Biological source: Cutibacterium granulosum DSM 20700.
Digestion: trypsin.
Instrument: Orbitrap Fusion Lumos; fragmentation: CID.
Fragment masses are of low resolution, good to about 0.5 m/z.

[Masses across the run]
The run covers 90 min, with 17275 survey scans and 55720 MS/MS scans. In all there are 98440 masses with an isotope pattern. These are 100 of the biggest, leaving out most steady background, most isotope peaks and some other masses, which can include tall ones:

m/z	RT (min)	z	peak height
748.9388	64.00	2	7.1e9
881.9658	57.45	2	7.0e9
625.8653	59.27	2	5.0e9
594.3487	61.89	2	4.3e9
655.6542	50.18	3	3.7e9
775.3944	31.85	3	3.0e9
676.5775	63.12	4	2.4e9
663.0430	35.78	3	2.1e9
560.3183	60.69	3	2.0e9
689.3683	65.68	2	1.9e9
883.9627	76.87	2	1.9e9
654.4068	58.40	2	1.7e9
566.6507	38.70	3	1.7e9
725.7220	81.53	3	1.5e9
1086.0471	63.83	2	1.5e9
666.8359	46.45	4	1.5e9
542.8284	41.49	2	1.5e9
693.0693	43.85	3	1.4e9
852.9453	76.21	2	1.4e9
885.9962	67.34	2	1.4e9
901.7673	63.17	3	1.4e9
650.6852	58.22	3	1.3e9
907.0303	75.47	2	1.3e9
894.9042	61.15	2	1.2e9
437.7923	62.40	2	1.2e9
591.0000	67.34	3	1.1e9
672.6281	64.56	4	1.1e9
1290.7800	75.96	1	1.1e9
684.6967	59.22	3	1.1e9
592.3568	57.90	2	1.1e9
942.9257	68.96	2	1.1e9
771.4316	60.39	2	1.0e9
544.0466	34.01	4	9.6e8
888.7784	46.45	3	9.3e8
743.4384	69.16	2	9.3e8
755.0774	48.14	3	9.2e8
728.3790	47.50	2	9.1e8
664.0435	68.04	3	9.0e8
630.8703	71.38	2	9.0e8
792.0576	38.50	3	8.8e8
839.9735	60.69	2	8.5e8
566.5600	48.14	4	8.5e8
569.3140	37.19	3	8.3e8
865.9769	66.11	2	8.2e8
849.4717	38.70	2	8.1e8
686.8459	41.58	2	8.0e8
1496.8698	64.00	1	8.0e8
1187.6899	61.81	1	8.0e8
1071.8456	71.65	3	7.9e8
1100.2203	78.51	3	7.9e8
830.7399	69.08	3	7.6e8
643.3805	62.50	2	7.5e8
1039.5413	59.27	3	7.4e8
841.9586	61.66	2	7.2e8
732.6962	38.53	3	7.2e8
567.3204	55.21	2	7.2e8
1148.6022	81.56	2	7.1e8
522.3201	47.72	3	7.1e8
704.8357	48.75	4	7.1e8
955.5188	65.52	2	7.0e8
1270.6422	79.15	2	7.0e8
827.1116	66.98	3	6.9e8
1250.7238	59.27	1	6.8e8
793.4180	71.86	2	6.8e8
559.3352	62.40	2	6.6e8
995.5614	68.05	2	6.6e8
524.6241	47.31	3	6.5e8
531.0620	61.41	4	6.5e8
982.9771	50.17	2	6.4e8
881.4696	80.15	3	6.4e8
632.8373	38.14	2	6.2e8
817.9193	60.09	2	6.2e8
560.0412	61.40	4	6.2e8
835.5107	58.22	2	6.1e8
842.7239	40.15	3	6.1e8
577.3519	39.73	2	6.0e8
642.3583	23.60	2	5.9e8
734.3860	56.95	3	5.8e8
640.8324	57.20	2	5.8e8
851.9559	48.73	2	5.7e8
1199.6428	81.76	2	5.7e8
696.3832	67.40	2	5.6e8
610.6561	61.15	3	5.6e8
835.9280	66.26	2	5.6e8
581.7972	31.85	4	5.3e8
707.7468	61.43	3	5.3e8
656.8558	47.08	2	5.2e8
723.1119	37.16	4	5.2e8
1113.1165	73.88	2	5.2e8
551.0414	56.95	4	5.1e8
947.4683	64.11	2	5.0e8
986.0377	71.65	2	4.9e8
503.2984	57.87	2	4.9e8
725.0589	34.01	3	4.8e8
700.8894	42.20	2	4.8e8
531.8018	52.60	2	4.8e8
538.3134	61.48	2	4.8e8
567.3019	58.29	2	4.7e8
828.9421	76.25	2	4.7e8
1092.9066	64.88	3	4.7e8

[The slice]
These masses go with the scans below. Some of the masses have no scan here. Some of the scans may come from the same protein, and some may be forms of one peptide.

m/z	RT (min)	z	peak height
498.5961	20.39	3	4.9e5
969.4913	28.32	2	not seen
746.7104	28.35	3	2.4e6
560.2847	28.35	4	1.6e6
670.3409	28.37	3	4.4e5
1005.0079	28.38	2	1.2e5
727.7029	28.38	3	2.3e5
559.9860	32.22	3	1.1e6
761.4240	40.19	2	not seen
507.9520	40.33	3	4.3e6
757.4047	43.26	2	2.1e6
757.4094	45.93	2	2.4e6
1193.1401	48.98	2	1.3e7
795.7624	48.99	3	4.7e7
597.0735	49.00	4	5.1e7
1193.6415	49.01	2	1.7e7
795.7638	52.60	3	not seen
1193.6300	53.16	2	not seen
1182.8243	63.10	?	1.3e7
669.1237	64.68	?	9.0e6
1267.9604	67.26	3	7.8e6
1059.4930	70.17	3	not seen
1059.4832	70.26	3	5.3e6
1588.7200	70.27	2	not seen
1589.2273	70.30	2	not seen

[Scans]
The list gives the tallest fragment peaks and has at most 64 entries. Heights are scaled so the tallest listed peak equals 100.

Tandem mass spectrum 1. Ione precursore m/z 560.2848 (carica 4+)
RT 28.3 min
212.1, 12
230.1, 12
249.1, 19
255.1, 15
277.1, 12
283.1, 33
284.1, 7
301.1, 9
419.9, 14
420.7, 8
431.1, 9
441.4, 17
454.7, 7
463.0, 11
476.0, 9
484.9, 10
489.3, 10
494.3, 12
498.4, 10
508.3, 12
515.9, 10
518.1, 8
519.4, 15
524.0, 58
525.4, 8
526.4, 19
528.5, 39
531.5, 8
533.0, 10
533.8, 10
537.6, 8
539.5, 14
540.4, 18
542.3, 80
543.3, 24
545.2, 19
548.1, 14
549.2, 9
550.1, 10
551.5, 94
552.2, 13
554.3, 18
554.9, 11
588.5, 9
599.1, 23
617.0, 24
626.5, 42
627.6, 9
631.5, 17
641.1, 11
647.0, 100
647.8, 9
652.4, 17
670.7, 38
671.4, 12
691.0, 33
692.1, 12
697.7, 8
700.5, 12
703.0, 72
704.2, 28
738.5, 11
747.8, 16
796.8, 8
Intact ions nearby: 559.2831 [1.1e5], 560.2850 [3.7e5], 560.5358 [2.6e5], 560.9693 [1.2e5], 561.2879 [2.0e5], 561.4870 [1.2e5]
Explained peaks: 599.1: y5, 626.5: y11^2, 691.0: y12^2, 647.0: y18^3, 670.7: y19^3, 230.1: b3, 301.1: b4, 494.3: b11^2, 537.6: b12^2, 283.1: b4-H2O
Best hit: GATAGSDGKLESITLHTTGHER, probability 99%

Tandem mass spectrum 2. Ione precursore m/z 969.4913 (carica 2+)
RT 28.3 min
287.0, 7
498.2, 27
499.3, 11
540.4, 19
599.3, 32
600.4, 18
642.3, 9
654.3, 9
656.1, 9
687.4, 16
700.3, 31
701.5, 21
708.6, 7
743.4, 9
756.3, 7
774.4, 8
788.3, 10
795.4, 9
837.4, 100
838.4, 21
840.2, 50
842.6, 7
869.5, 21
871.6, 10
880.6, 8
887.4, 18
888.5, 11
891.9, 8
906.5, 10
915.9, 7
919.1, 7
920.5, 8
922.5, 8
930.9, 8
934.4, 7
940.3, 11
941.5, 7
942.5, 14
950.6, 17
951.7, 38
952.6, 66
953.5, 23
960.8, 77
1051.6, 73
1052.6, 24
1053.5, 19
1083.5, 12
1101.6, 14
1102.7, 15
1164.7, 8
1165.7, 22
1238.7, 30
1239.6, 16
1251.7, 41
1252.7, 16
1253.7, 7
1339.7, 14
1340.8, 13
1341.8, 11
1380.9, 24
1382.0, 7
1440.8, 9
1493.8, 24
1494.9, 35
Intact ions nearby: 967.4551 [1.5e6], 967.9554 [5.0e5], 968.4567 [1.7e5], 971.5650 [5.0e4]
Explained peaks: 498.2: y4, 599.3: y5, 700.3: y6, 837.4: y7, 950.6: y8, 1051.6: y9, 1164.7: y10, 1251.7: y11, 1493.8: y13, 840.2: y15^2, 687.4: b7, 774.4: b8, 887.4: b9, 1101.6: b11, 1238.7: b12, 1339.7: b13, 1440.8: b14, 287.0: y2-NH3, 540.4: b6-H2O, 756.3: b8-H2O, 869.5: b9-H2O, 960.8: parent-H2O^2, 499.3: y4 iso1, 838.4: y7 iso1, 888.5: b9 iso1, 1052.6: y9 iso1, 1239.6: b12 iso1, 1252.7: y11 iso1, 1340.8: b13 iso1
Best hit: GSDGKLESITLHTTGHER, probability 99%

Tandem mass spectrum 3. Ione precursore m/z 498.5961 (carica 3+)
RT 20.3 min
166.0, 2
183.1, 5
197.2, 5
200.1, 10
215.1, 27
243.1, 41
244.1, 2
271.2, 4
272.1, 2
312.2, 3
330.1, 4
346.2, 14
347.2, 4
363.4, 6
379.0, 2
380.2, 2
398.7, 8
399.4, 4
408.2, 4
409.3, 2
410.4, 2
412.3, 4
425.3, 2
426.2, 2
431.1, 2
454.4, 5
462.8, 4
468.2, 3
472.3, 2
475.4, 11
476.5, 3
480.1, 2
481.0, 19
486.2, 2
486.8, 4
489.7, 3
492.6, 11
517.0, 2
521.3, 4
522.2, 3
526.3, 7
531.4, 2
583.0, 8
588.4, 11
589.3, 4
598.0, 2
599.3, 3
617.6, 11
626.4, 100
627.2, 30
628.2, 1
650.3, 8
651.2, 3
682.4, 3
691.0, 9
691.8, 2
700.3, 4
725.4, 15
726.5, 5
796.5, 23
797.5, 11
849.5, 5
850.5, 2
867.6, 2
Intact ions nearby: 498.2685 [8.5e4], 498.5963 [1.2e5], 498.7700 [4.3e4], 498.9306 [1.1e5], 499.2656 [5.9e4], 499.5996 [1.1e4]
Against scan 2, the neutral mass is about 444.20 Da lighter. The peaks in common include that scan's y5 and y6. Moved by the same mass: scan 2's b7 to 243.1 (b2 here), b8 to 330.1 (b3 here).
Explained peaks: 599.3: y5, 700.3: y6, 583.0: y10^2, 626.4: y11^2, 691.0: y12^2, 243.1: b2, 330.1: b3, 617.6: y11-H2O^2, 425.3: b4-H2O, 215.1: a2, 492.6: parent-H2O^3
Best hit: LESITLHTTGHER, probability 99%

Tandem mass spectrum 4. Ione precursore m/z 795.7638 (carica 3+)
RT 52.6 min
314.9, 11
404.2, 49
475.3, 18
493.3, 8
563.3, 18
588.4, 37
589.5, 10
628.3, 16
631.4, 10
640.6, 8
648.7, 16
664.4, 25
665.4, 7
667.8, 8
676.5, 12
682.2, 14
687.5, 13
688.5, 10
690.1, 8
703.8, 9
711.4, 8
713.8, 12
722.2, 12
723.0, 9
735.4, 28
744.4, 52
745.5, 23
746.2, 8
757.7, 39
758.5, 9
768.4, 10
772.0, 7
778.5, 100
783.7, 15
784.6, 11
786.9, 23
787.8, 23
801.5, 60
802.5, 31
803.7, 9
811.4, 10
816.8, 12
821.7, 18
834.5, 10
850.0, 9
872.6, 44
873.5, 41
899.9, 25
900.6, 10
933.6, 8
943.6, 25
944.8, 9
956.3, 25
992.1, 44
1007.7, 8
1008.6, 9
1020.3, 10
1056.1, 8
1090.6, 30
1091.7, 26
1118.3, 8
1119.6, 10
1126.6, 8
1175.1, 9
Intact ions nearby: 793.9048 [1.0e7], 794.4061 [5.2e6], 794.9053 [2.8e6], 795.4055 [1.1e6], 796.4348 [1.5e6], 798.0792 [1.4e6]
Explained peaks: 404.2: y4, 475.3: y5, 588.4: y6, 687.5: y7, 744.4: y8, 801.5: y9, 872.6: y10, 943.6: y11, 1090.6: y12, 722.2: b13^2, 757.7: b14^2, 821.7: b16^2, 850.0: b17^2, 956.3: b19^2, 1020.3: b21^2, 589.5: y6 iso1, 745.5: y8 iso1, 802.5: y9 iso1, 944.8: y11 iso1, 1091.7: y12 iso1
Best hit: AIHDGKPVYTNVFAAGGVIAGATR, probability 90%

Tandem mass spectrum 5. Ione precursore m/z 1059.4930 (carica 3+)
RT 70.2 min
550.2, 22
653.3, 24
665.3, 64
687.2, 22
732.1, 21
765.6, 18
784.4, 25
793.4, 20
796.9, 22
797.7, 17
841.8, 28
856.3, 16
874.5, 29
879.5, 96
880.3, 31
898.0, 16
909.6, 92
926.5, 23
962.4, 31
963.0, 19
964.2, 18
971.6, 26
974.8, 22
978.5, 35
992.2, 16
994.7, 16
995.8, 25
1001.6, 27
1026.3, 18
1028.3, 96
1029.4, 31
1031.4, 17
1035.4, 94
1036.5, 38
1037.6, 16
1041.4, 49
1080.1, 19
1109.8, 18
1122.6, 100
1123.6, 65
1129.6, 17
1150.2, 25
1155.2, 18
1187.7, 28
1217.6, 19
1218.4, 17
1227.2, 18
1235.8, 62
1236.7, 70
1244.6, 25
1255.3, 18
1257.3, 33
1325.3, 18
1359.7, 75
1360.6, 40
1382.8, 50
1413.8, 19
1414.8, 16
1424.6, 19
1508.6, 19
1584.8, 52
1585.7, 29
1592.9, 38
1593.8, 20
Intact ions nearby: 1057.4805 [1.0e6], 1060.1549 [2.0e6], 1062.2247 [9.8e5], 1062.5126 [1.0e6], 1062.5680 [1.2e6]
Explained peaks: 550.2: y4, 665.3: y5, 879.5: y7, 978.5: y8, 1035.4: y9, 1122.6: y10, 1235.8: y11, 1382.8: y12, 1592.9: y14, 796.9: y14^2, 909.6: y16^2, 995.8: y18^2, 1001.6: b9, 1187.7: b10, 1244.6: b11, 1359.7: b12, 1584.8: b14, 841.8: b15^2, 898.0: b16^2, 971.6: b17^2, 1028.3: b18^2, 1217.6: y11-H2O, 880.3: y7 iso1, 1036.5: y9 iso1, 1123.6: y10 iso1, 1218.4: y11-H2O iso1, 1360.6: b12 iso1, 1585.7: b14 iso1, 1593.8: y14 iso1
Best hit: AENLTHGDYWGDPQPLFLSGVDVDEDMR, probability 90%

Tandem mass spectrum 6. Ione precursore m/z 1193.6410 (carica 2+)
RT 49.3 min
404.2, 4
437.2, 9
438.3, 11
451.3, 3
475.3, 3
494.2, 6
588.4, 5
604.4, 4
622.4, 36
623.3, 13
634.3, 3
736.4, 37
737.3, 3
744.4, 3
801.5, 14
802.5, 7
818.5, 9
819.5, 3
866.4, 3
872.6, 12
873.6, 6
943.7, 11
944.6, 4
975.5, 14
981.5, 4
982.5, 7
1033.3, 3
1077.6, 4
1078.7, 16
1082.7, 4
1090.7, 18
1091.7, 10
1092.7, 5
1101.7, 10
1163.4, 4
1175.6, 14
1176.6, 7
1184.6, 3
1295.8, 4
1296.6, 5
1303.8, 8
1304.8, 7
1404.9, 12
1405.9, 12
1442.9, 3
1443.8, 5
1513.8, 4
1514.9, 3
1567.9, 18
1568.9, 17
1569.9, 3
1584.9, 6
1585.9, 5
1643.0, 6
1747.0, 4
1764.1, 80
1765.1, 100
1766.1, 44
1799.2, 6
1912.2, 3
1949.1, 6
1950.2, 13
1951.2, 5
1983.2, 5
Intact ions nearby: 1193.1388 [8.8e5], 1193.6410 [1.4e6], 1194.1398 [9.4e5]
Compared with scan 4, this peptide measures about 1.00 Da heavier. Shared peaks include that scan's y5, y6, y10, y11 and y12.
Explained peaks: 475.3: y5, 588.4: y6, 872.6: y10, 943.7: y11, 1090.7: y12, 1405.9: y15, 1765.1: y18, 1950.2: y20, 975.5: y20^2, 1033.3: y21^2, 1101.7: y22^2, 437.2: b4, 494.2: b5, 622.4: b6, 818.5: b8, 981.5: b9, 1082.7: b10, 1296.6: b12, 1443.8: b13, 1514.9: b14, 1585.9: b15, 1643.0: b16, 1799.2: b18, 1912.2: b19, 1983.2: b20, 1747.0: y18-H2O, 604.4: b6-H2O, 1567.9: b15-H2O, 801.5: y9 or b8-NH3, 1184.6: parent-H2O^2, 623.3: b6 iso1, 819.5: b8 iso1, 873.6: y10 iso1, 944.6: y11 iso1, 1091.7: y12 iso1, 1766.1: y18 iso1, 1951.2: y20 iso1
Best hit: AIHDGKPVYTN(+0.98)VFAAGGVIAGATR, probability 90%

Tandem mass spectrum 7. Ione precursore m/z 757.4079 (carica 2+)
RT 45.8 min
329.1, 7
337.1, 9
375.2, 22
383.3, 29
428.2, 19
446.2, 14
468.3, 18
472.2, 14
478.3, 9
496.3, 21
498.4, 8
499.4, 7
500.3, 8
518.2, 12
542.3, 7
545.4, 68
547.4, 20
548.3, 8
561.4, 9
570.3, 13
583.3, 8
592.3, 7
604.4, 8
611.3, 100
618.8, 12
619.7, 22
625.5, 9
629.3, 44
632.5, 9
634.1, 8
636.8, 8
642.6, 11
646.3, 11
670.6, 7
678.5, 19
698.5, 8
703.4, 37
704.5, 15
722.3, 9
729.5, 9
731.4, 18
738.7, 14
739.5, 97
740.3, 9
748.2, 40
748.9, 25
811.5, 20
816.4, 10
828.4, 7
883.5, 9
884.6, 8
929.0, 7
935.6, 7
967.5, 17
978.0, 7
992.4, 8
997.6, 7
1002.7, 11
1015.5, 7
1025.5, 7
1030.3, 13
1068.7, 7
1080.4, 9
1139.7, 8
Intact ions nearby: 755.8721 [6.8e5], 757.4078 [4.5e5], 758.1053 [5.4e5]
Explained peaks: 375.2: y3, 446.2: y4, 547.4: y5, 646.3: y6, 703.4: y7, 816.4: y8, 1015.5: y10, 329.1: b4, 428.2: b5, 570.3: b7, 811.5: b9, 967.5: b11, 1139.7: b13, 997.6: y10-H2O, 542.3: a7, 629.3: y6-NH3 or y13^2, 748.2: parent-H2O^2, 548.3: y5 iso1, 704.5: y7 iso1
Best hit: AADAVAAQLGVTAAER, probability 90%

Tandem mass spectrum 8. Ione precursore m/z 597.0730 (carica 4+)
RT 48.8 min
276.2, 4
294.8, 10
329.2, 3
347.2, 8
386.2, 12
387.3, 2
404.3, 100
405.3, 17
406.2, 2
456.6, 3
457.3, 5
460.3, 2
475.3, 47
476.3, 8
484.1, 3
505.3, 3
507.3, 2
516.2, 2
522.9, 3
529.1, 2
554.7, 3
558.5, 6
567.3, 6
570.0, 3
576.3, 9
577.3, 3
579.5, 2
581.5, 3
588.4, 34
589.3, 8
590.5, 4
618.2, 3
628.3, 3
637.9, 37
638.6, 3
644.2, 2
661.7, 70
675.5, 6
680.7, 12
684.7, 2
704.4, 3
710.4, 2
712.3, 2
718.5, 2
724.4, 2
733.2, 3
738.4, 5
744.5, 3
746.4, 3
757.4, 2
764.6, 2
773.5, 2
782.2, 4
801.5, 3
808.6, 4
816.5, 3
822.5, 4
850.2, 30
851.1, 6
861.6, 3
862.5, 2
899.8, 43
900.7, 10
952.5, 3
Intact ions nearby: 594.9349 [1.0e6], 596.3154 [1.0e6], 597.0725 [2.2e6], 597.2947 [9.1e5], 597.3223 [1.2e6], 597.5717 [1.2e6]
Same neutral mass as scan 4, at another charge, but 4 min earlier. Recurring here: that scan's b17^2, y4, y5, y6 and y8.
Explained peaks: 276.2: y2, 347.2: y3, 404.3: y4, 475.3: y5, 588.4: y6, 294.8: y6^2, 744.5: y8, 850.2: b17^2, 899.8: b18^2, 637.9: b19^3, 661.7: b20^3, 680.7: b21^3, 329.2: y3-H2O, 386.2: y4-H2O, 457.3: y5-H2O, 405.3: y4 iso1, 589.3: y6 iso1
Best hit: AIHDGKPVYTNVFAAGGVIAGATR, probability 90%

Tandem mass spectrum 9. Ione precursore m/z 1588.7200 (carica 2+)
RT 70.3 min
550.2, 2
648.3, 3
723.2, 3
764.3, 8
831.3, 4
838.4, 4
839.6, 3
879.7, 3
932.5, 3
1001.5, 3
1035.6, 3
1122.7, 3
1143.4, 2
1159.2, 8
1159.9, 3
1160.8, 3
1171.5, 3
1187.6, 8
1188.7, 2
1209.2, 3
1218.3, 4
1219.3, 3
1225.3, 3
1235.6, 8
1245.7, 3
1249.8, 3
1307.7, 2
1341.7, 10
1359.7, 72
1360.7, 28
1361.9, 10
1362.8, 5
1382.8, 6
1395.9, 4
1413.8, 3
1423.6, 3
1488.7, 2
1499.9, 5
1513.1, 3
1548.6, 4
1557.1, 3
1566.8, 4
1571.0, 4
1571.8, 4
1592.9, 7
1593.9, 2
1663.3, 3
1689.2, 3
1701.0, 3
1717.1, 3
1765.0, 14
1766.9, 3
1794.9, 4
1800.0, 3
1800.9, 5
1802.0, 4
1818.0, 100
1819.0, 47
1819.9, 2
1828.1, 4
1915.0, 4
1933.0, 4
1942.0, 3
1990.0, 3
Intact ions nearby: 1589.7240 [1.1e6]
The same neutral mass as scan 5, in a different charge state and at about the same time. Recurring here: that scan's b10, b12, y4, y9, y10, y11, y12 and y14.
Explained peaks: 550.2: y4, 764.3: y6, 1035.6: y9, 1122.7: y10, 1235.6: y11, 1382.8: y12, 1592.9: y14, 1818.0: y16, 1933.0: y17, 1990.0: y18, 838.4: b8, 1001.5: b9, 1187.6: b10, 1359.7: b12, 1794.9: b16, 1942.0: b17, 1800.0: y16-H2O, 1800.9: y16-NH3, 1915.0: y17-H2O, 1341.7: b12-H2O, 1566.8: b14-H2O, 1766.9: a16, 1188.7: b10 iso1, 1360.7: b12 iso1, 1593.9: y14 iso1, 1802.0: y16-NH3 iso1, 1819.0: y16 iso1
Best hit: AENLTHGDYWGDPQPLFLSGVDVDEDMR, probability 99%

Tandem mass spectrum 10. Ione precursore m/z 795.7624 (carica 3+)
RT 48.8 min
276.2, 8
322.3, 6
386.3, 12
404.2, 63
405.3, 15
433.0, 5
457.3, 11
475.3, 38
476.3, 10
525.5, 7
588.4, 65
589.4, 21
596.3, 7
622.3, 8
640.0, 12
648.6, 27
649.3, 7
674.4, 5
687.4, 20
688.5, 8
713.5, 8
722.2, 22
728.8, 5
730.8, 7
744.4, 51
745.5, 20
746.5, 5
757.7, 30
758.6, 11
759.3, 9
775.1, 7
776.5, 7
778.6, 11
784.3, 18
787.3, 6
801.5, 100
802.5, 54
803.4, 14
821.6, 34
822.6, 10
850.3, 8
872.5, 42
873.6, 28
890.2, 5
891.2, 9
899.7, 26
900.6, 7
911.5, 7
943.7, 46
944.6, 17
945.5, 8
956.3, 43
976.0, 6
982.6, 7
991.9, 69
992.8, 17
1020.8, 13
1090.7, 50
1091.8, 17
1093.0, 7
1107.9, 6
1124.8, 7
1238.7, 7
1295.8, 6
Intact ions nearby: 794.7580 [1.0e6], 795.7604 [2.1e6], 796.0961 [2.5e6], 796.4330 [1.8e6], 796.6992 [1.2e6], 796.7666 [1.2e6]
Same neutral mass as scan 8, in a different charge state and at about the same time. The peaks in common include scan 8's b18^2, y2, y4, y5, y6 and y8.
Explained peaks: 276.2: y2, 404.2: y4, 475.3: y5, 588.4: y6, 687.4: y7, 744.4: y8, 801.5: y9, 872.5: y10, 943.7: y11, 1090.7: y12, 322.3: b3, 622.3: b6, 1295.8: b12, 648.6: b12^2, 722.2: b13^2, 757.7: b14^2, 821.6: b16^2, 899.7: b18^2, 956.3: b19^2, 991.9: b20^2, 386.3: y4-H2O, 457.3: y5-H2O, 982.6: b20-H2O^2, 405.3: y4 iso1, 589.4: y6 iso1, 688.5: y7 iso1, 745.5: y8 iso1, 802.5: y9 iso1, 873.6: y10 iso1, 944.6: y11 iso1, 1091.8: y12 iso1
Best hit: AIHDGKPVYTNVFAAGGVIAGATR, probability 99%

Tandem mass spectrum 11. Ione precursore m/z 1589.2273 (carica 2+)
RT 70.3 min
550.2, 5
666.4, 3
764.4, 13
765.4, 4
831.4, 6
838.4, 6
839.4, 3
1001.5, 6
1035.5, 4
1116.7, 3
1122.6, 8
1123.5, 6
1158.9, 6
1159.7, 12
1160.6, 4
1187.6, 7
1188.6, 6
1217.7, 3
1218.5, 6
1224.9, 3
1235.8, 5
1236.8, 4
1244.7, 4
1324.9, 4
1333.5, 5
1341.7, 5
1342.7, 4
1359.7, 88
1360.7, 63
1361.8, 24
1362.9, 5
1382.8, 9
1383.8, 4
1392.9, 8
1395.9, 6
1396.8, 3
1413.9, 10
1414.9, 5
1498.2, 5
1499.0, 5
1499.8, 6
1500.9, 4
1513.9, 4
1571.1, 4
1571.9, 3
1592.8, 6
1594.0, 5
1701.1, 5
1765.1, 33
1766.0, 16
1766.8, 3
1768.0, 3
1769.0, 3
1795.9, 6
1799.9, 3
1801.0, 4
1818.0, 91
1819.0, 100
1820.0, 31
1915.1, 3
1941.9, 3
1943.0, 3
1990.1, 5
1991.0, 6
Explained peaks: 550.2: y4, 764.4: y6, 1035.5: y9, 1122.6: y10, 1235.8: y11, 1382.8: y12, 1592.8: y14, 1818.0: y16, 1990.1: y18, 1324.9: y23^2, 666.4: b6, 838.4: b8, 1001.5: b9, 1187.6: b10, 1244.7: b11, 1359.7: b12, 1941.9: b17, 1217.7: y11-H2O, 1799.9: y16-H2O, 1801.0: y16-NH3, 1915.1: y17-H2O, 1341.7: b12-H2O, 1159.7: a10, 765.4: y6 iso1, 839.4: b8 iso1, 1123.5: y10 iso1, 1188.6: b10 iso1, 1236.8: y11 iso1, 1360.7: b12 iso1, 1383.8: y12 iso1, 1594.0: y14 iso1, 1819.0: y16 iso1, 1943.0: b17 iso1, 1991.0: y18 iso1
Best hit: AENLTHGDYWGDPQPLFLSGVDVDEDMR picked at isotope +1, probability 98%

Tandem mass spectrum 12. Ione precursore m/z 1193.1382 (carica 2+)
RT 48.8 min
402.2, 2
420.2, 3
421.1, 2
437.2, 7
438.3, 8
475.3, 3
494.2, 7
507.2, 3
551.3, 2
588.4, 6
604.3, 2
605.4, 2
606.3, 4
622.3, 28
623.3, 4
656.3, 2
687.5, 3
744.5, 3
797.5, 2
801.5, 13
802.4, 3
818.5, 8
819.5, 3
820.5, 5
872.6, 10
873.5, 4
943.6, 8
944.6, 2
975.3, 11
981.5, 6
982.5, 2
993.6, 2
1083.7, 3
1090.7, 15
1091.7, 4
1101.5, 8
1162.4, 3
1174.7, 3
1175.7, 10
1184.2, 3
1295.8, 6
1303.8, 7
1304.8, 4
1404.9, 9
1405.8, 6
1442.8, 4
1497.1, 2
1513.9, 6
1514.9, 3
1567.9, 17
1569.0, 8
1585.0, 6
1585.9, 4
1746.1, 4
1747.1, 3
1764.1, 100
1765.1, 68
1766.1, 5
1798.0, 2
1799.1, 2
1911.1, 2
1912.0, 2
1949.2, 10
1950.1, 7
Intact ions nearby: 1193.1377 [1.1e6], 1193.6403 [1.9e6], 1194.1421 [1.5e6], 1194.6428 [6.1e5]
Same neutral mass as scan 8, in a different charge state and at about the same time. Recurring here: scan 8's y5, y6 and y8.
Explained peaks: 475.3: y5, 588.4: y6, 687.5: y7, 744.5: y8, 872.6: y10, 943.6: y11, 1090.7: y12, 1303.8: y14, 1404.9: y15, 1567.9: y16, 1764.1: y18, 1949.2: y20, 975.3: y20^2, 1101.5: y22^2, 437.2: b4, 494.2: b5, 622.3: b6, 818.5: b8, 981.5: b9, 1295.8: b12, 1442.8: b13, 1513.9: b14, 1585.0: b15, 1798.0: b18, 1911.1: b19, 1746.1: y18-H2O, 604.3: b6-H2O, 605.4: b6-NH3, 801.5: y9 or b8-NH3, 1184.2: parent-H2O^2, 623.3: b6 iso1, 819.5: b8 iso1, 873.5: y10 iso1, 944.6: y11 iso1, 982.5: b9 iso1, 1091.7: y12 iso1, 1304.8: y14 iso1, 1405.8: y15 iso1, 1514.9: b14 iso1, 1569.0: y16 iso1, 1585.9: b15 iso1, 1747.1: y18-H2O iso1, 1765.1: y18 iso1, 1799.1: b18 iso1, 1912.0: b19 iso1, 1950.1: y20 iso1
Best hit: AIHDGKPVYTNVFAAGGVIAGATR, probability 99%

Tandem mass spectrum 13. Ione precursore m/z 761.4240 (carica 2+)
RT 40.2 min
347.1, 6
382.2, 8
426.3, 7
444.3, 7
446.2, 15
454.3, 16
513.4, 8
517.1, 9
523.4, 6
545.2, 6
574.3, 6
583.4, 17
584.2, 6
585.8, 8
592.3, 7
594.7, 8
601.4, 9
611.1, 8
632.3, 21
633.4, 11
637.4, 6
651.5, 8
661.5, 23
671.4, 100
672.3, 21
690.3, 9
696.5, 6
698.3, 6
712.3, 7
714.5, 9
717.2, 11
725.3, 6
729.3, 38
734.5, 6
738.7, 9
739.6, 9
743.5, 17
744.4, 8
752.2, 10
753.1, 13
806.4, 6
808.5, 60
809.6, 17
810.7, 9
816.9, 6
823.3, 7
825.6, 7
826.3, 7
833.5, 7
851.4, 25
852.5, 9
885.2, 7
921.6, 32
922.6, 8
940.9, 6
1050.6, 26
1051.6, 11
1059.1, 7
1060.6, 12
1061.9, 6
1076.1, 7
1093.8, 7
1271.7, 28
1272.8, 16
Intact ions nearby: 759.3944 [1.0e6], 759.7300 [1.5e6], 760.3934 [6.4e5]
Explained peaks: 446.2: y4, 574.3: y6, 671.4: y7, 808.5: y8, 921.6: y9, 1050.6: y10, 611.1: y12^2, 661.5: y13^2, 601.4: b6, 714.5: b7, 851.4: b8, 454.3: b5-H2O, 583.4: b6-H2O, 696.5: b7-H2O, 833.5: b8-H2O, 444.3: a5, 584.2: b6-H2O iso1, 672.3: y7 iso1, 809.6: y8 iso1, 852.5: b8 iso1, 922.6: y9 iso1, 1051.6: y10 iso1
Best hit: SITGIEIHPGATIGR, probability 99%

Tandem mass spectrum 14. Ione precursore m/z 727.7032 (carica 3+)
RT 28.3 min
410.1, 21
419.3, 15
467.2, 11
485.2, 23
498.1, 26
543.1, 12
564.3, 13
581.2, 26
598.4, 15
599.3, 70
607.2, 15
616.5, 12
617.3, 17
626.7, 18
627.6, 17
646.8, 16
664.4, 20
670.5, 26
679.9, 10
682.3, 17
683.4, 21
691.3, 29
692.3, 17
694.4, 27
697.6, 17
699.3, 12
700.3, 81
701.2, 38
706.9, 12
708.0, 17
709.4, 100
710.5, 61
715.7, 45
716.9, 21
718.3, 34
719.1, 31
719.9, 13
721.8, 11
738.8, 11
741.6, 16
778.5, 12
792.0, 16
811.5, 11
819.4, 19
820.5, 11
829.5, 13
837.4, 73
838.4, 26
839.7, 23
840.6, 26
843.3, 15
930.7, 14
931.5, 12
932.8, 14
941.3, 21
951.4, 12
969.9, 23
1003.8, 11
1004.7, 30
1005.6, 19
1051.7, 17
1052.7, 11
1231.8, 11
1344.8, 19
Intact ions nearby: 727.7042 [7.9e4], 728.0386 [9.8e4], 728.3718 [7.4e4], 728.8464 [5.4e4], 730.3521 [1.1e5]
Against scan 2, this peptide measures about 243.12 Da heavier. Recurring here: that scan's y4, y5, y6 and y7. Moved by the same mass: scan 2's b11 to 1344.8 (b14 here).
Explained peaks: 498.1: y4, 599.3: y5, 700.3: y6, 837.4: y7, 419.3: y7^2, 691.3: y12^2, 811.5: y14^2, 941.3: y17^2, 969.9: y18^2, 1231.8: b13, 616.5: b13^2, 1344.8: b14, 741.6: b15^2, 792.0: b16^2, 819.4: y7-H2O, 485.2: b6-H2O, 581.2: b18^3 or y5-H2O, 626.7: y11^2 or b19^3, 670.5: y19^3 or b8-H2O, 930.7: b19-H2O^2 or b10, 721.8: parent-H2O^3, 701.2: y6 iso1, 820.5: y7-H2O iso1, 838.4: y7 iso1
Best hit: ATAGSDGKLESITLHTTGHER, probability 99%

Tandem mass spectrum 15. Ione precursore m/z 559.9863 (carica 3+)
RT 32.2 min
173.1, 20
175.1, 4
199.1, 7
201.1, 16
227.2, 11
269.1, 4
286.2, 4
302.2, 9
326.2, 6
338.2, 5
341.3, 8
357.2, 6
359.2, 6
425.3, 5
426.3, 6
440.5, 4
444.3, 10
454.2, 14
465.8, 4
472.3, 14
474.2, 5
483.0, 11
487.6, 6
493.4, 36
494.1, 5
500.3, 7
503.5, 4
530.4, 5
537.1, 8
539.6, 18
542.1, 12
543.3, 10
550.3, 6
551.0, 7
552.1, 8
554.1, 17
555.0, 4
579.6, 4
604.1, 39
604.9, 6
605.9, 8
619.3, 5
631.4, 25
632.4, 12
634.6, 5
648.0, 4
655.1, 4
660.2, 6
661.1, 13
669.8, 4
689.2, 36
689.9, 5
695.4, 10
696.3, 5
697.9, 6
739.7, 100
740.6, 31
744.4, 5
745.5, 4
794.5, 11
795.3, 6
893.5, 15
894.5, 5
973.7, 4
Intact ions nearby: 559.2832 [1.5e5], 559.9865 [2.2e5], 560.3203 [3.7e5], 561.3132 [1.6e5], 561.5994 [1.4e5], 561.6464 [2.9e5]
Explained peaks: 175.1: y1, 483.0: y9^2, 539.6: y10^2, 604.1: y11^2, 689.2: y13^2, 739.7: y14^2, 493.4: y14^3, 201.1: b2, 302.2: b3, 359.2: b4, 472.3: b5, 426.3: b8^2, 341.3: b4-H2O, 454.2: b5-H2O, 173.1: a2, 444.3: a5, 554.1: parent-H2O^3
Best hit: SITGIEIHPGATIGRR, probability 99%

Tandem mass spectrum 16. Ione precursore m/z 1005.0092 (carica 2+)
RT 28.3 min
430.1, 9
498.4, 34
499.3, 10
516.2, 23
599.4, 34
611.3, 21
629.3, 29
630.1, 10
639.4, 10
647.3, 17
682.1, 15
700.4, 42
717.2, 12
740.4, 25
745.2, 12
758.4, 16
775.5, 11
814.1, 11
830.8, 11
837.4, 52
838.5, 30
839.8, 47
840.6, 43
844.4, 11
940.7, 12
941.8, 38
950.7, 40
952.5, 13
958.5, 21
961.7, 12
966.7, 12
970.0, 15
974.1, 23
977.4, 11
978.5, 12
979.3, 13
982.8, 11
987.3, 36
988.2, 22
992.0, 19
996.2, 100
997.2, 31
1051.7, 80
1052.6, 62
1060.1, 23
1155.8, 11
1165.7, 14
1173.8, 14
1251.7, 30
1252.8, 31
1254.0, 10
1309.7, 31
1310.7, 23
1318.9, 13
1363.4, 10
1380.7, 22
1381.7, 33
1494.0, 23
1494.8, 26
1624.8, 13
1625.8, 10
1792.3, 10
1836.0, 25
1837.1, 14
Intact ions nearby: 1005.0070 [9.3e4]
Compared with scan 2, this peptide measures about 71.04 Da heavier. The peaks in common include scan 2's y4, y5, y6, y7, y8, y9, y11 and y15^2. Shifted by that mass: scan 2's b7 to 758.4 (b8 here), b9 to 958.5 (b10 here), b12 to 1309.7 (b13 here).
Explained peaks: 498.4: y4, 599.4: y5, 700.4: y6, 837.4: y7, 950.7: y8, 1051.7: y9, 1251.7: y11, 1380.7: y12, 839.8: y15^2, 516.2: b6, 629.3: b7, 758.4: b8, 958.5: b10, 1309.7: b13, 611.3: b7-H2O, 740.4: b8-H2O, 940.7: b10-H2O, 1494.8: b15-NH3, 1494.0: y13 or b15-H2O, 996.2: parent-H2O^2, 630.1: b7 iso1, 838.5: y7 iso1, 1052.6: y9 iso1, 1310.7: b13 iso1
Best hit: AGSDGKLESITLHTTGHER, probability 99%

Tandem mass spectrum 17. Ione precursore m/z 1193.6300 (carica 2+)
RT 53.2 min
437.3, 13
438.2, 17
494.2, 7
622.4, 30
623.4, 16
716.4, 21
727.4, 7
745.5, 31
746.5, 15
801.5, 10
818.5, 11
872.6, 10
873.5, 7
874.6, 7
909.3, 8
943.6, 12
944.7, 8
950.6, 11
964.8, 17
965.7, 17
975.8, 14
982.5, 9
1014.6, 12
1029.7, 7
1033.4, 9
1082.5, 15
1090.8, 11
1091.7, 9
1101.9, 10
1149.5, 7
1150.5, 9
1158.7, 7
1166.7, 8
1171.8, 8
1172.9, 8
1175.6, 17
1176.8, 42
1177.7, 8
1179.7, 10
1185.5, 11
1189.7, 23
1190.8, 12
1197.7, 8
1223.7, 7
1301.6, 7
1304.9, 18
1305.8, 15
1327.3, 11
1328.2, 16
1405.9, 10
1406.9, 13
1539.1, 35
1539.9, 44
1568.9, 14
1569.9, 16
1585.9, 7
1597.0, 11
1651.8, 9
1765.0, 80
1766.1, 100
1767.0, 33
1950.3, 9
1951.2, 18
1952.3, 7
The same precursor as scan 6, but 4 min later. The peaks in common include scan 6's y11, y12, y15, y18, y20, y20^2, y21^2 and y22^2.
Explained peaks: 801.5: y9, 872.6: y10, 943.6: y11, 1090.8: y12, 1189.7: y13, 1304.9: y14, 1405.9: y15, 1568.9: y16, 1765.0: y18, 1950.3: y20, 975.8: y20^2, 1033.4: y21^2, 1101.9: y22^2, 437.3: b4, 494.2: b5, 622.4: b6, 818.5: b8, 1082.5: b10, 1197.7: b11, 1585.9: b15, 727.4: y8-NH3, 1171.8: y13-H2O, 1179.7: b11-H2O, 623.4: b6 iso1, 873.5: y10 iso1, 944.7: y11 iso1, 1091.7: y12 iso1, 1190.8: y13 iso1, 1305.8: y14 iso1, 1569.9: y16 iso1, 1766.1: y18 iso1
Best hit: AIHDGKPVYTN(+0.98)VFAAGGVIAGATR, probability 99%

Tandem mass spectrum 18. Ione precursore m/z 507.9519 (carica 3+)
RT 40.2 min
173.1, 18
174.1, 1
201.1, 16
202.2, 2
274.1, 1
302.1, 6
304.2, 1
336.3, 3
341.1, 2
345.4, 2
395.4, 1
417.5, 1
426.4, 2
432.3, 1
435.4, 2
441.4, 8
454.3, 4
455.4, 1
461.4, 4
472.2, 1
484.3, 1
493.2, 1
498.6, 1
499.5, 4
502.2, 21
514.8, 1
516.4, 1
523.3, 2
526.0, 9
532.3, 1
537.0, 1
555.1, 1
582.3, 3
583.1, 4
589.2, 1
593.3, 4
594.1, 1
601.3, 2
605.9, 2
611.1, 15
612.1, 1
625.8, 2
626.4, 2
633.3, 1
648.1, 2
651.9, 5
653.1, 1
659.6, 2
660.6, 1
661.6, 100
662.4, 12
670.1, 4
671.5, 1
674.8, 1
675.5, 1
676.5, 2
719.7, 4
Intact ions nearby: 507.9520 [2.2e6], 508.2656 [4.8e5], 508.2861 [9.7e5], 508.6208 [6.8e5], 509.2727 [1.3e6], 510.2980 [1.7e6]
Relative to scan 15, the neutral mass is about 156.10 Da lighter. Shared peaks include that scan's b2 and b3. Moved by the same mass, divided by the ion's charge: that scan's y10^2 to 461.4 (y9^2 here), y11^2 to 526.0 (y10^2 here), y13^2 to 611.1 (y12^2 here), y14^2 to 661.6 (y13^2 here), y14^3 to 441.4 (y13^3 here).
Explained peaks: 336.3: y7^2, 461.4: y9^2, 526.0: y10^2, 582.3: y11^2, 611.1: y12^2, 661.6: y13^2, 441.4: y13^3, 201.1: b2, 302.1: b3, 454.3: b5-H2O, 173.1: a2 or y3^2, 502.2: parent-H2O^3, 455.4: b5-H2O iso1
Best hit: SITGIEIHPGATIGR, probability 99%

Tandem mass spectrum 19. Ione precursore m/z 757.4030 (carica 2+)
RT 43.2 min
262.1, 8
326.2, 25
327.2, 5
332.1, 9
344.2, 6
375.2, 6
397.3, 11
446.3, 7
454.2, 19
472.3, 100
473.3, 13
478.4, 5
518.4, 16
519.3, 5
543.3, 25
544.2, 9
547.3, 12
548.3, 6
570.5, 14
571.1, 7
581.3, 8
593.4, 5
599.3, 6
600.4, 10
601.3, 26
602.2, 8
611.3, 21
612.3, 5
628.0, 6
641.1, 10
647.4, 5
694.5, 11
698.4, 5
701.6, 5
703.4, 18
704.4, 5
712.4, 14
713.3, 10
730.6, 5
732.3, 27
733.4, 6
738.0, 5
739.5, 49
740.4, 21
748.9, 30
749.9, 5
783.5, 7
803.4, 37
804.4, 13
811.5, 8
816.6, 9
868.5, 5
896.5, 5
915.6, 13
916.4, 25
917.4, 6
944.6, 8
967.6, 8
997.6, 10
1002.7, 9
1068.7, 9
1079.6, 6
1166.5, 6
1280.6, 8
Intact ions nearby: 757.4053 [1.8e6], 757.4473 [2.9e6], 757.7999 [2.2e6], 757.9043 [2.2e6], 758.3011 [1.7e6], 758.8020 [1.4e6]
The same precursor as scan 7, but 3 min earlier. Recurring here: that scan's b7, b9, b11, y3, y4, y5, y7 and y8.
Explained peaks: 375.2: y3, 446.3: y4, 547.3: y5, 703.4: y7, 816.6: y8, 944.6: y9, 593.4: y12^2, 570.5: b7, 698.4: b8, 811.5: b9, 868.5: b10, 967.6: b11, 1068.7: b12, 997.6: y10-H2O, 783.5: a9, 548.3: y5 iso1, 704.4: y7 iso1
Best hit: AADAVAAQLGVTAAER, probability 99%

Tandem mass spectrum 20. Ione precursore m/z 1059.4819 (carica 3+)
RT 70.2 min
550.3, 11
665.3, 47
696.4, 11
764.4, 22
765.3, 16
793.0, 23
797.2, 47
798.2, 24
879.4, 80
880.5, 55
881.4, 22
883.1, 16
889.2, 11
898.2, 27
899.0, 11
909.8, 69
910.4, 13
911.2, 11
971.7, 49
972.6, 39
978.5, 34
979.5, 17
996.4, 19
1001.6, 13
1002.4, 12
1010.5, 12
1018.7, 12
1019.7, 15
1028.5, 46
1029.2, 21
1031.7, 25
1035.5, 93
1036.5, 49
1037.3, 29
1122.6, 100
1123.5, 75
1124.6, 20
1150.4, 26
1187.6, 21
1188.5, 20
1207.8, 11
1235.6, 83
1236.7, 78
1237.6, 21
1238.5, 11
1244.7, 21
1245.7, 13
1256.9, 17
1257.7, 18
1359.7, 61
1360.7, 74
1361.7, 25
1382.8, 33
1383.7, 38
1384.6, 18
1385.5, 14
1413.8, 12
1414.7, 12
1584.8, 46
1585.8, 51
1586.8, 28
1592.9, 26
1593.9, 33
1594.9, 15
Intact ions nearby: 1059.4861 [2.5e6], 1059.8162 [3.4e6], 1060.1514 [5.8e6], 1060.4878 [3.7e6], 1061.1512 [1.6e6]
Same neutral mass as scan 9, at another charge and at about the same time. Recurring here: scan 9's b12, y4, y6, y9, y10, y11, y12 and y14.
Explained peaks: 550.3: y4, 665.3: y5, 764.4: y6, 879.4: y7, 978.5: y8, 1035.5: y9, 1122.6: y10, 1235.6: y11, 1382.8: y12, 1592.9: y14, 797.2: y14^2, 909.8: y16^2, 1001.6: b9, 1187.6: b10, 1244.7: b11, 1359.7: b12, 1584.8: b14, 793.0: b14^2, 898.2: b16^2, 971.7: b17^2, 1256.9: b23^2, 889.2: b16-H2O^2, 880.5: y7 iso1, 979.5: y8 iso1, 1036.5: y9 iso1, 1123.5: y10 iso1, 1236.7: y11 iso1, 1245.7: b11 iso1, 1585.8: b14 iso1
Best hit: AENLTHGDYWGDPQPLFLSGVDVDEDMR, probability 99%

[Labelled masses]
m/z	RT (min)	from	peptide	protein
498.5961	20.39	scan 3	LESITLHTTGHER	Glycerol-3-phosphate dehydrogenase (A0A9X5LUL8)
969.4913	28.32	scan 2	GSDGKLESITLHTTGHER	Glycerol-3-phosphate dehydrogenase (A0A9X5LUL8)
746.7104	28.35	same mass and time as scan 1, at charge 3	GATAGSDGKLESITLHTTGHER	Glycerol-3-phosphate dehydrogenase (A0A9X5LUL8)
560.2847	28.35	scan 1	GATAGSDGKLESITLHTTGHER	Glycerol-3-phosphate dehydrogenase (A0A9X5LUL8)
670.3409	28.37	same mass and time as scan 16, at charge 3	AGSDGKLESITLHTTGHER	Glycerol-3-phosphate dehydrogenase (A0A9X5LUL8)
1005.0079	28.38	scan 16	AGSDGKLESITLHTTGHER	Glycerol-3-phosphate dehydrogenase (A0A9X5LUL8)
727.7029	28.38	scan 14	ATAGSDGKLESITLHTTGHER	Glycerol-3-phosphate dehydrogenase (A0A9X5LUL8)
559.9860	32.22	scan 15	SITGIEIHPGATIGRR	Serine acetyltransferase (U1GHF4)
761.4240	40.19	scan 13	SITGIEIHPGATIGR	Serine acetyltransferase (U1GHF4)
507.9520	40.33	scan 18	SITGIEIHPGATIGR	Serine acetyltransferase (U1GHF4)
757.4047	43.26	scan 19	AADAVAAQLGVTAAER	Glycerol-3-phosphate dehydrogenase (A0A9X5LUL8)
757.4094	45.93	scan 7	AADAVAAQLGVTAAER	Glycerol-3-phosphate dehydrogenase (A0A9X5LUL8)
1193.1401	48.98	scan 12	AIHDGKPVYTNVFAAGGVIAGATR	Glycerol-3-phosphate dehydrogenase (A0A9X5LUL8)
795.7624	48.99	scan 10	AIHDGKPVYTNVFAAGGVIAGATR	Glycerol-3-phosphate dehydrogenase (A0A9X5LUL8)
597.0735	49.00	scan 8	AIHDGKPVYTNVFAAGGVIAGATR	Glycerol-3-phosphate dehydrogenase (A0A9X5LUL8)
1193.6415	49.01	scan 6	AIHDGKPVYTN(+0.98)VFAAGGVIAGATR	Glycerol-3-phosphate dehydrogenase (A0A9X5LUL8)
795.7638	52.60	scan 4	AIHDGKPVYTNVFAAGGVIAGATR	Glycerol-3-phosphate dehydrogenase (A0A9X5LUL8)
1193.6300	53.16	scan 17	AIHDGKPVYTN(+0.98)VFAAGGVIAGATR	Glycerol-3-phosphate dehydrogenase (A0A9X5LUL8)
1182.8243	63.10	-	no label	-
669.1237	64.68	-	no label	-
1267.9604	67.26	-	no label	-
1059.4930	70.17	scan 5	AENLTHGDYWGDPQPLFLSGVDVDEDMR	Glycerol-3-phosphate dehydrogenase (A0A9X5LUL8)
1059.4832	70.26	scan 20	AENLTHGDYWGDPQPLFLSGVDVDEDMR	Glycerol-3-phosphate dehydrogenase (A0A9X5LUL8)
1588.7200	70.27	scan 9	AENLTHGDYWGDPQPLFLSGVDVDEDMR	Glycerol-3-phosphate dehydrogenase (A0A9X5LUL8)
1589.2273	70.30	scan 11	AENLTHGDYWGDPQPLFLSGVDVDEDMR picked at isotope +1	Glycerol-3-phosphate dehydrogenase (A0A9X5LUL8)

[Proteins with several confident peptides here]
- Scans 1, 2, 3, 4, 5, 6, 7, 8, 9, 10, 11, 12, 14, 16, 17, 19 and 20: 8 peptides of Glycerol-3-phosphate dehydrogenase (L860_07085, A0A9X5LUL8). These scans cover residues 296-317, 361-412 and 429-444 of its 445 residues.
- Scans 13, 15 and 18: 2 peptides of Serine acetyltransferase (H641_06238, U1GHF4). These scans cover residues 74-89 of its 185 residues.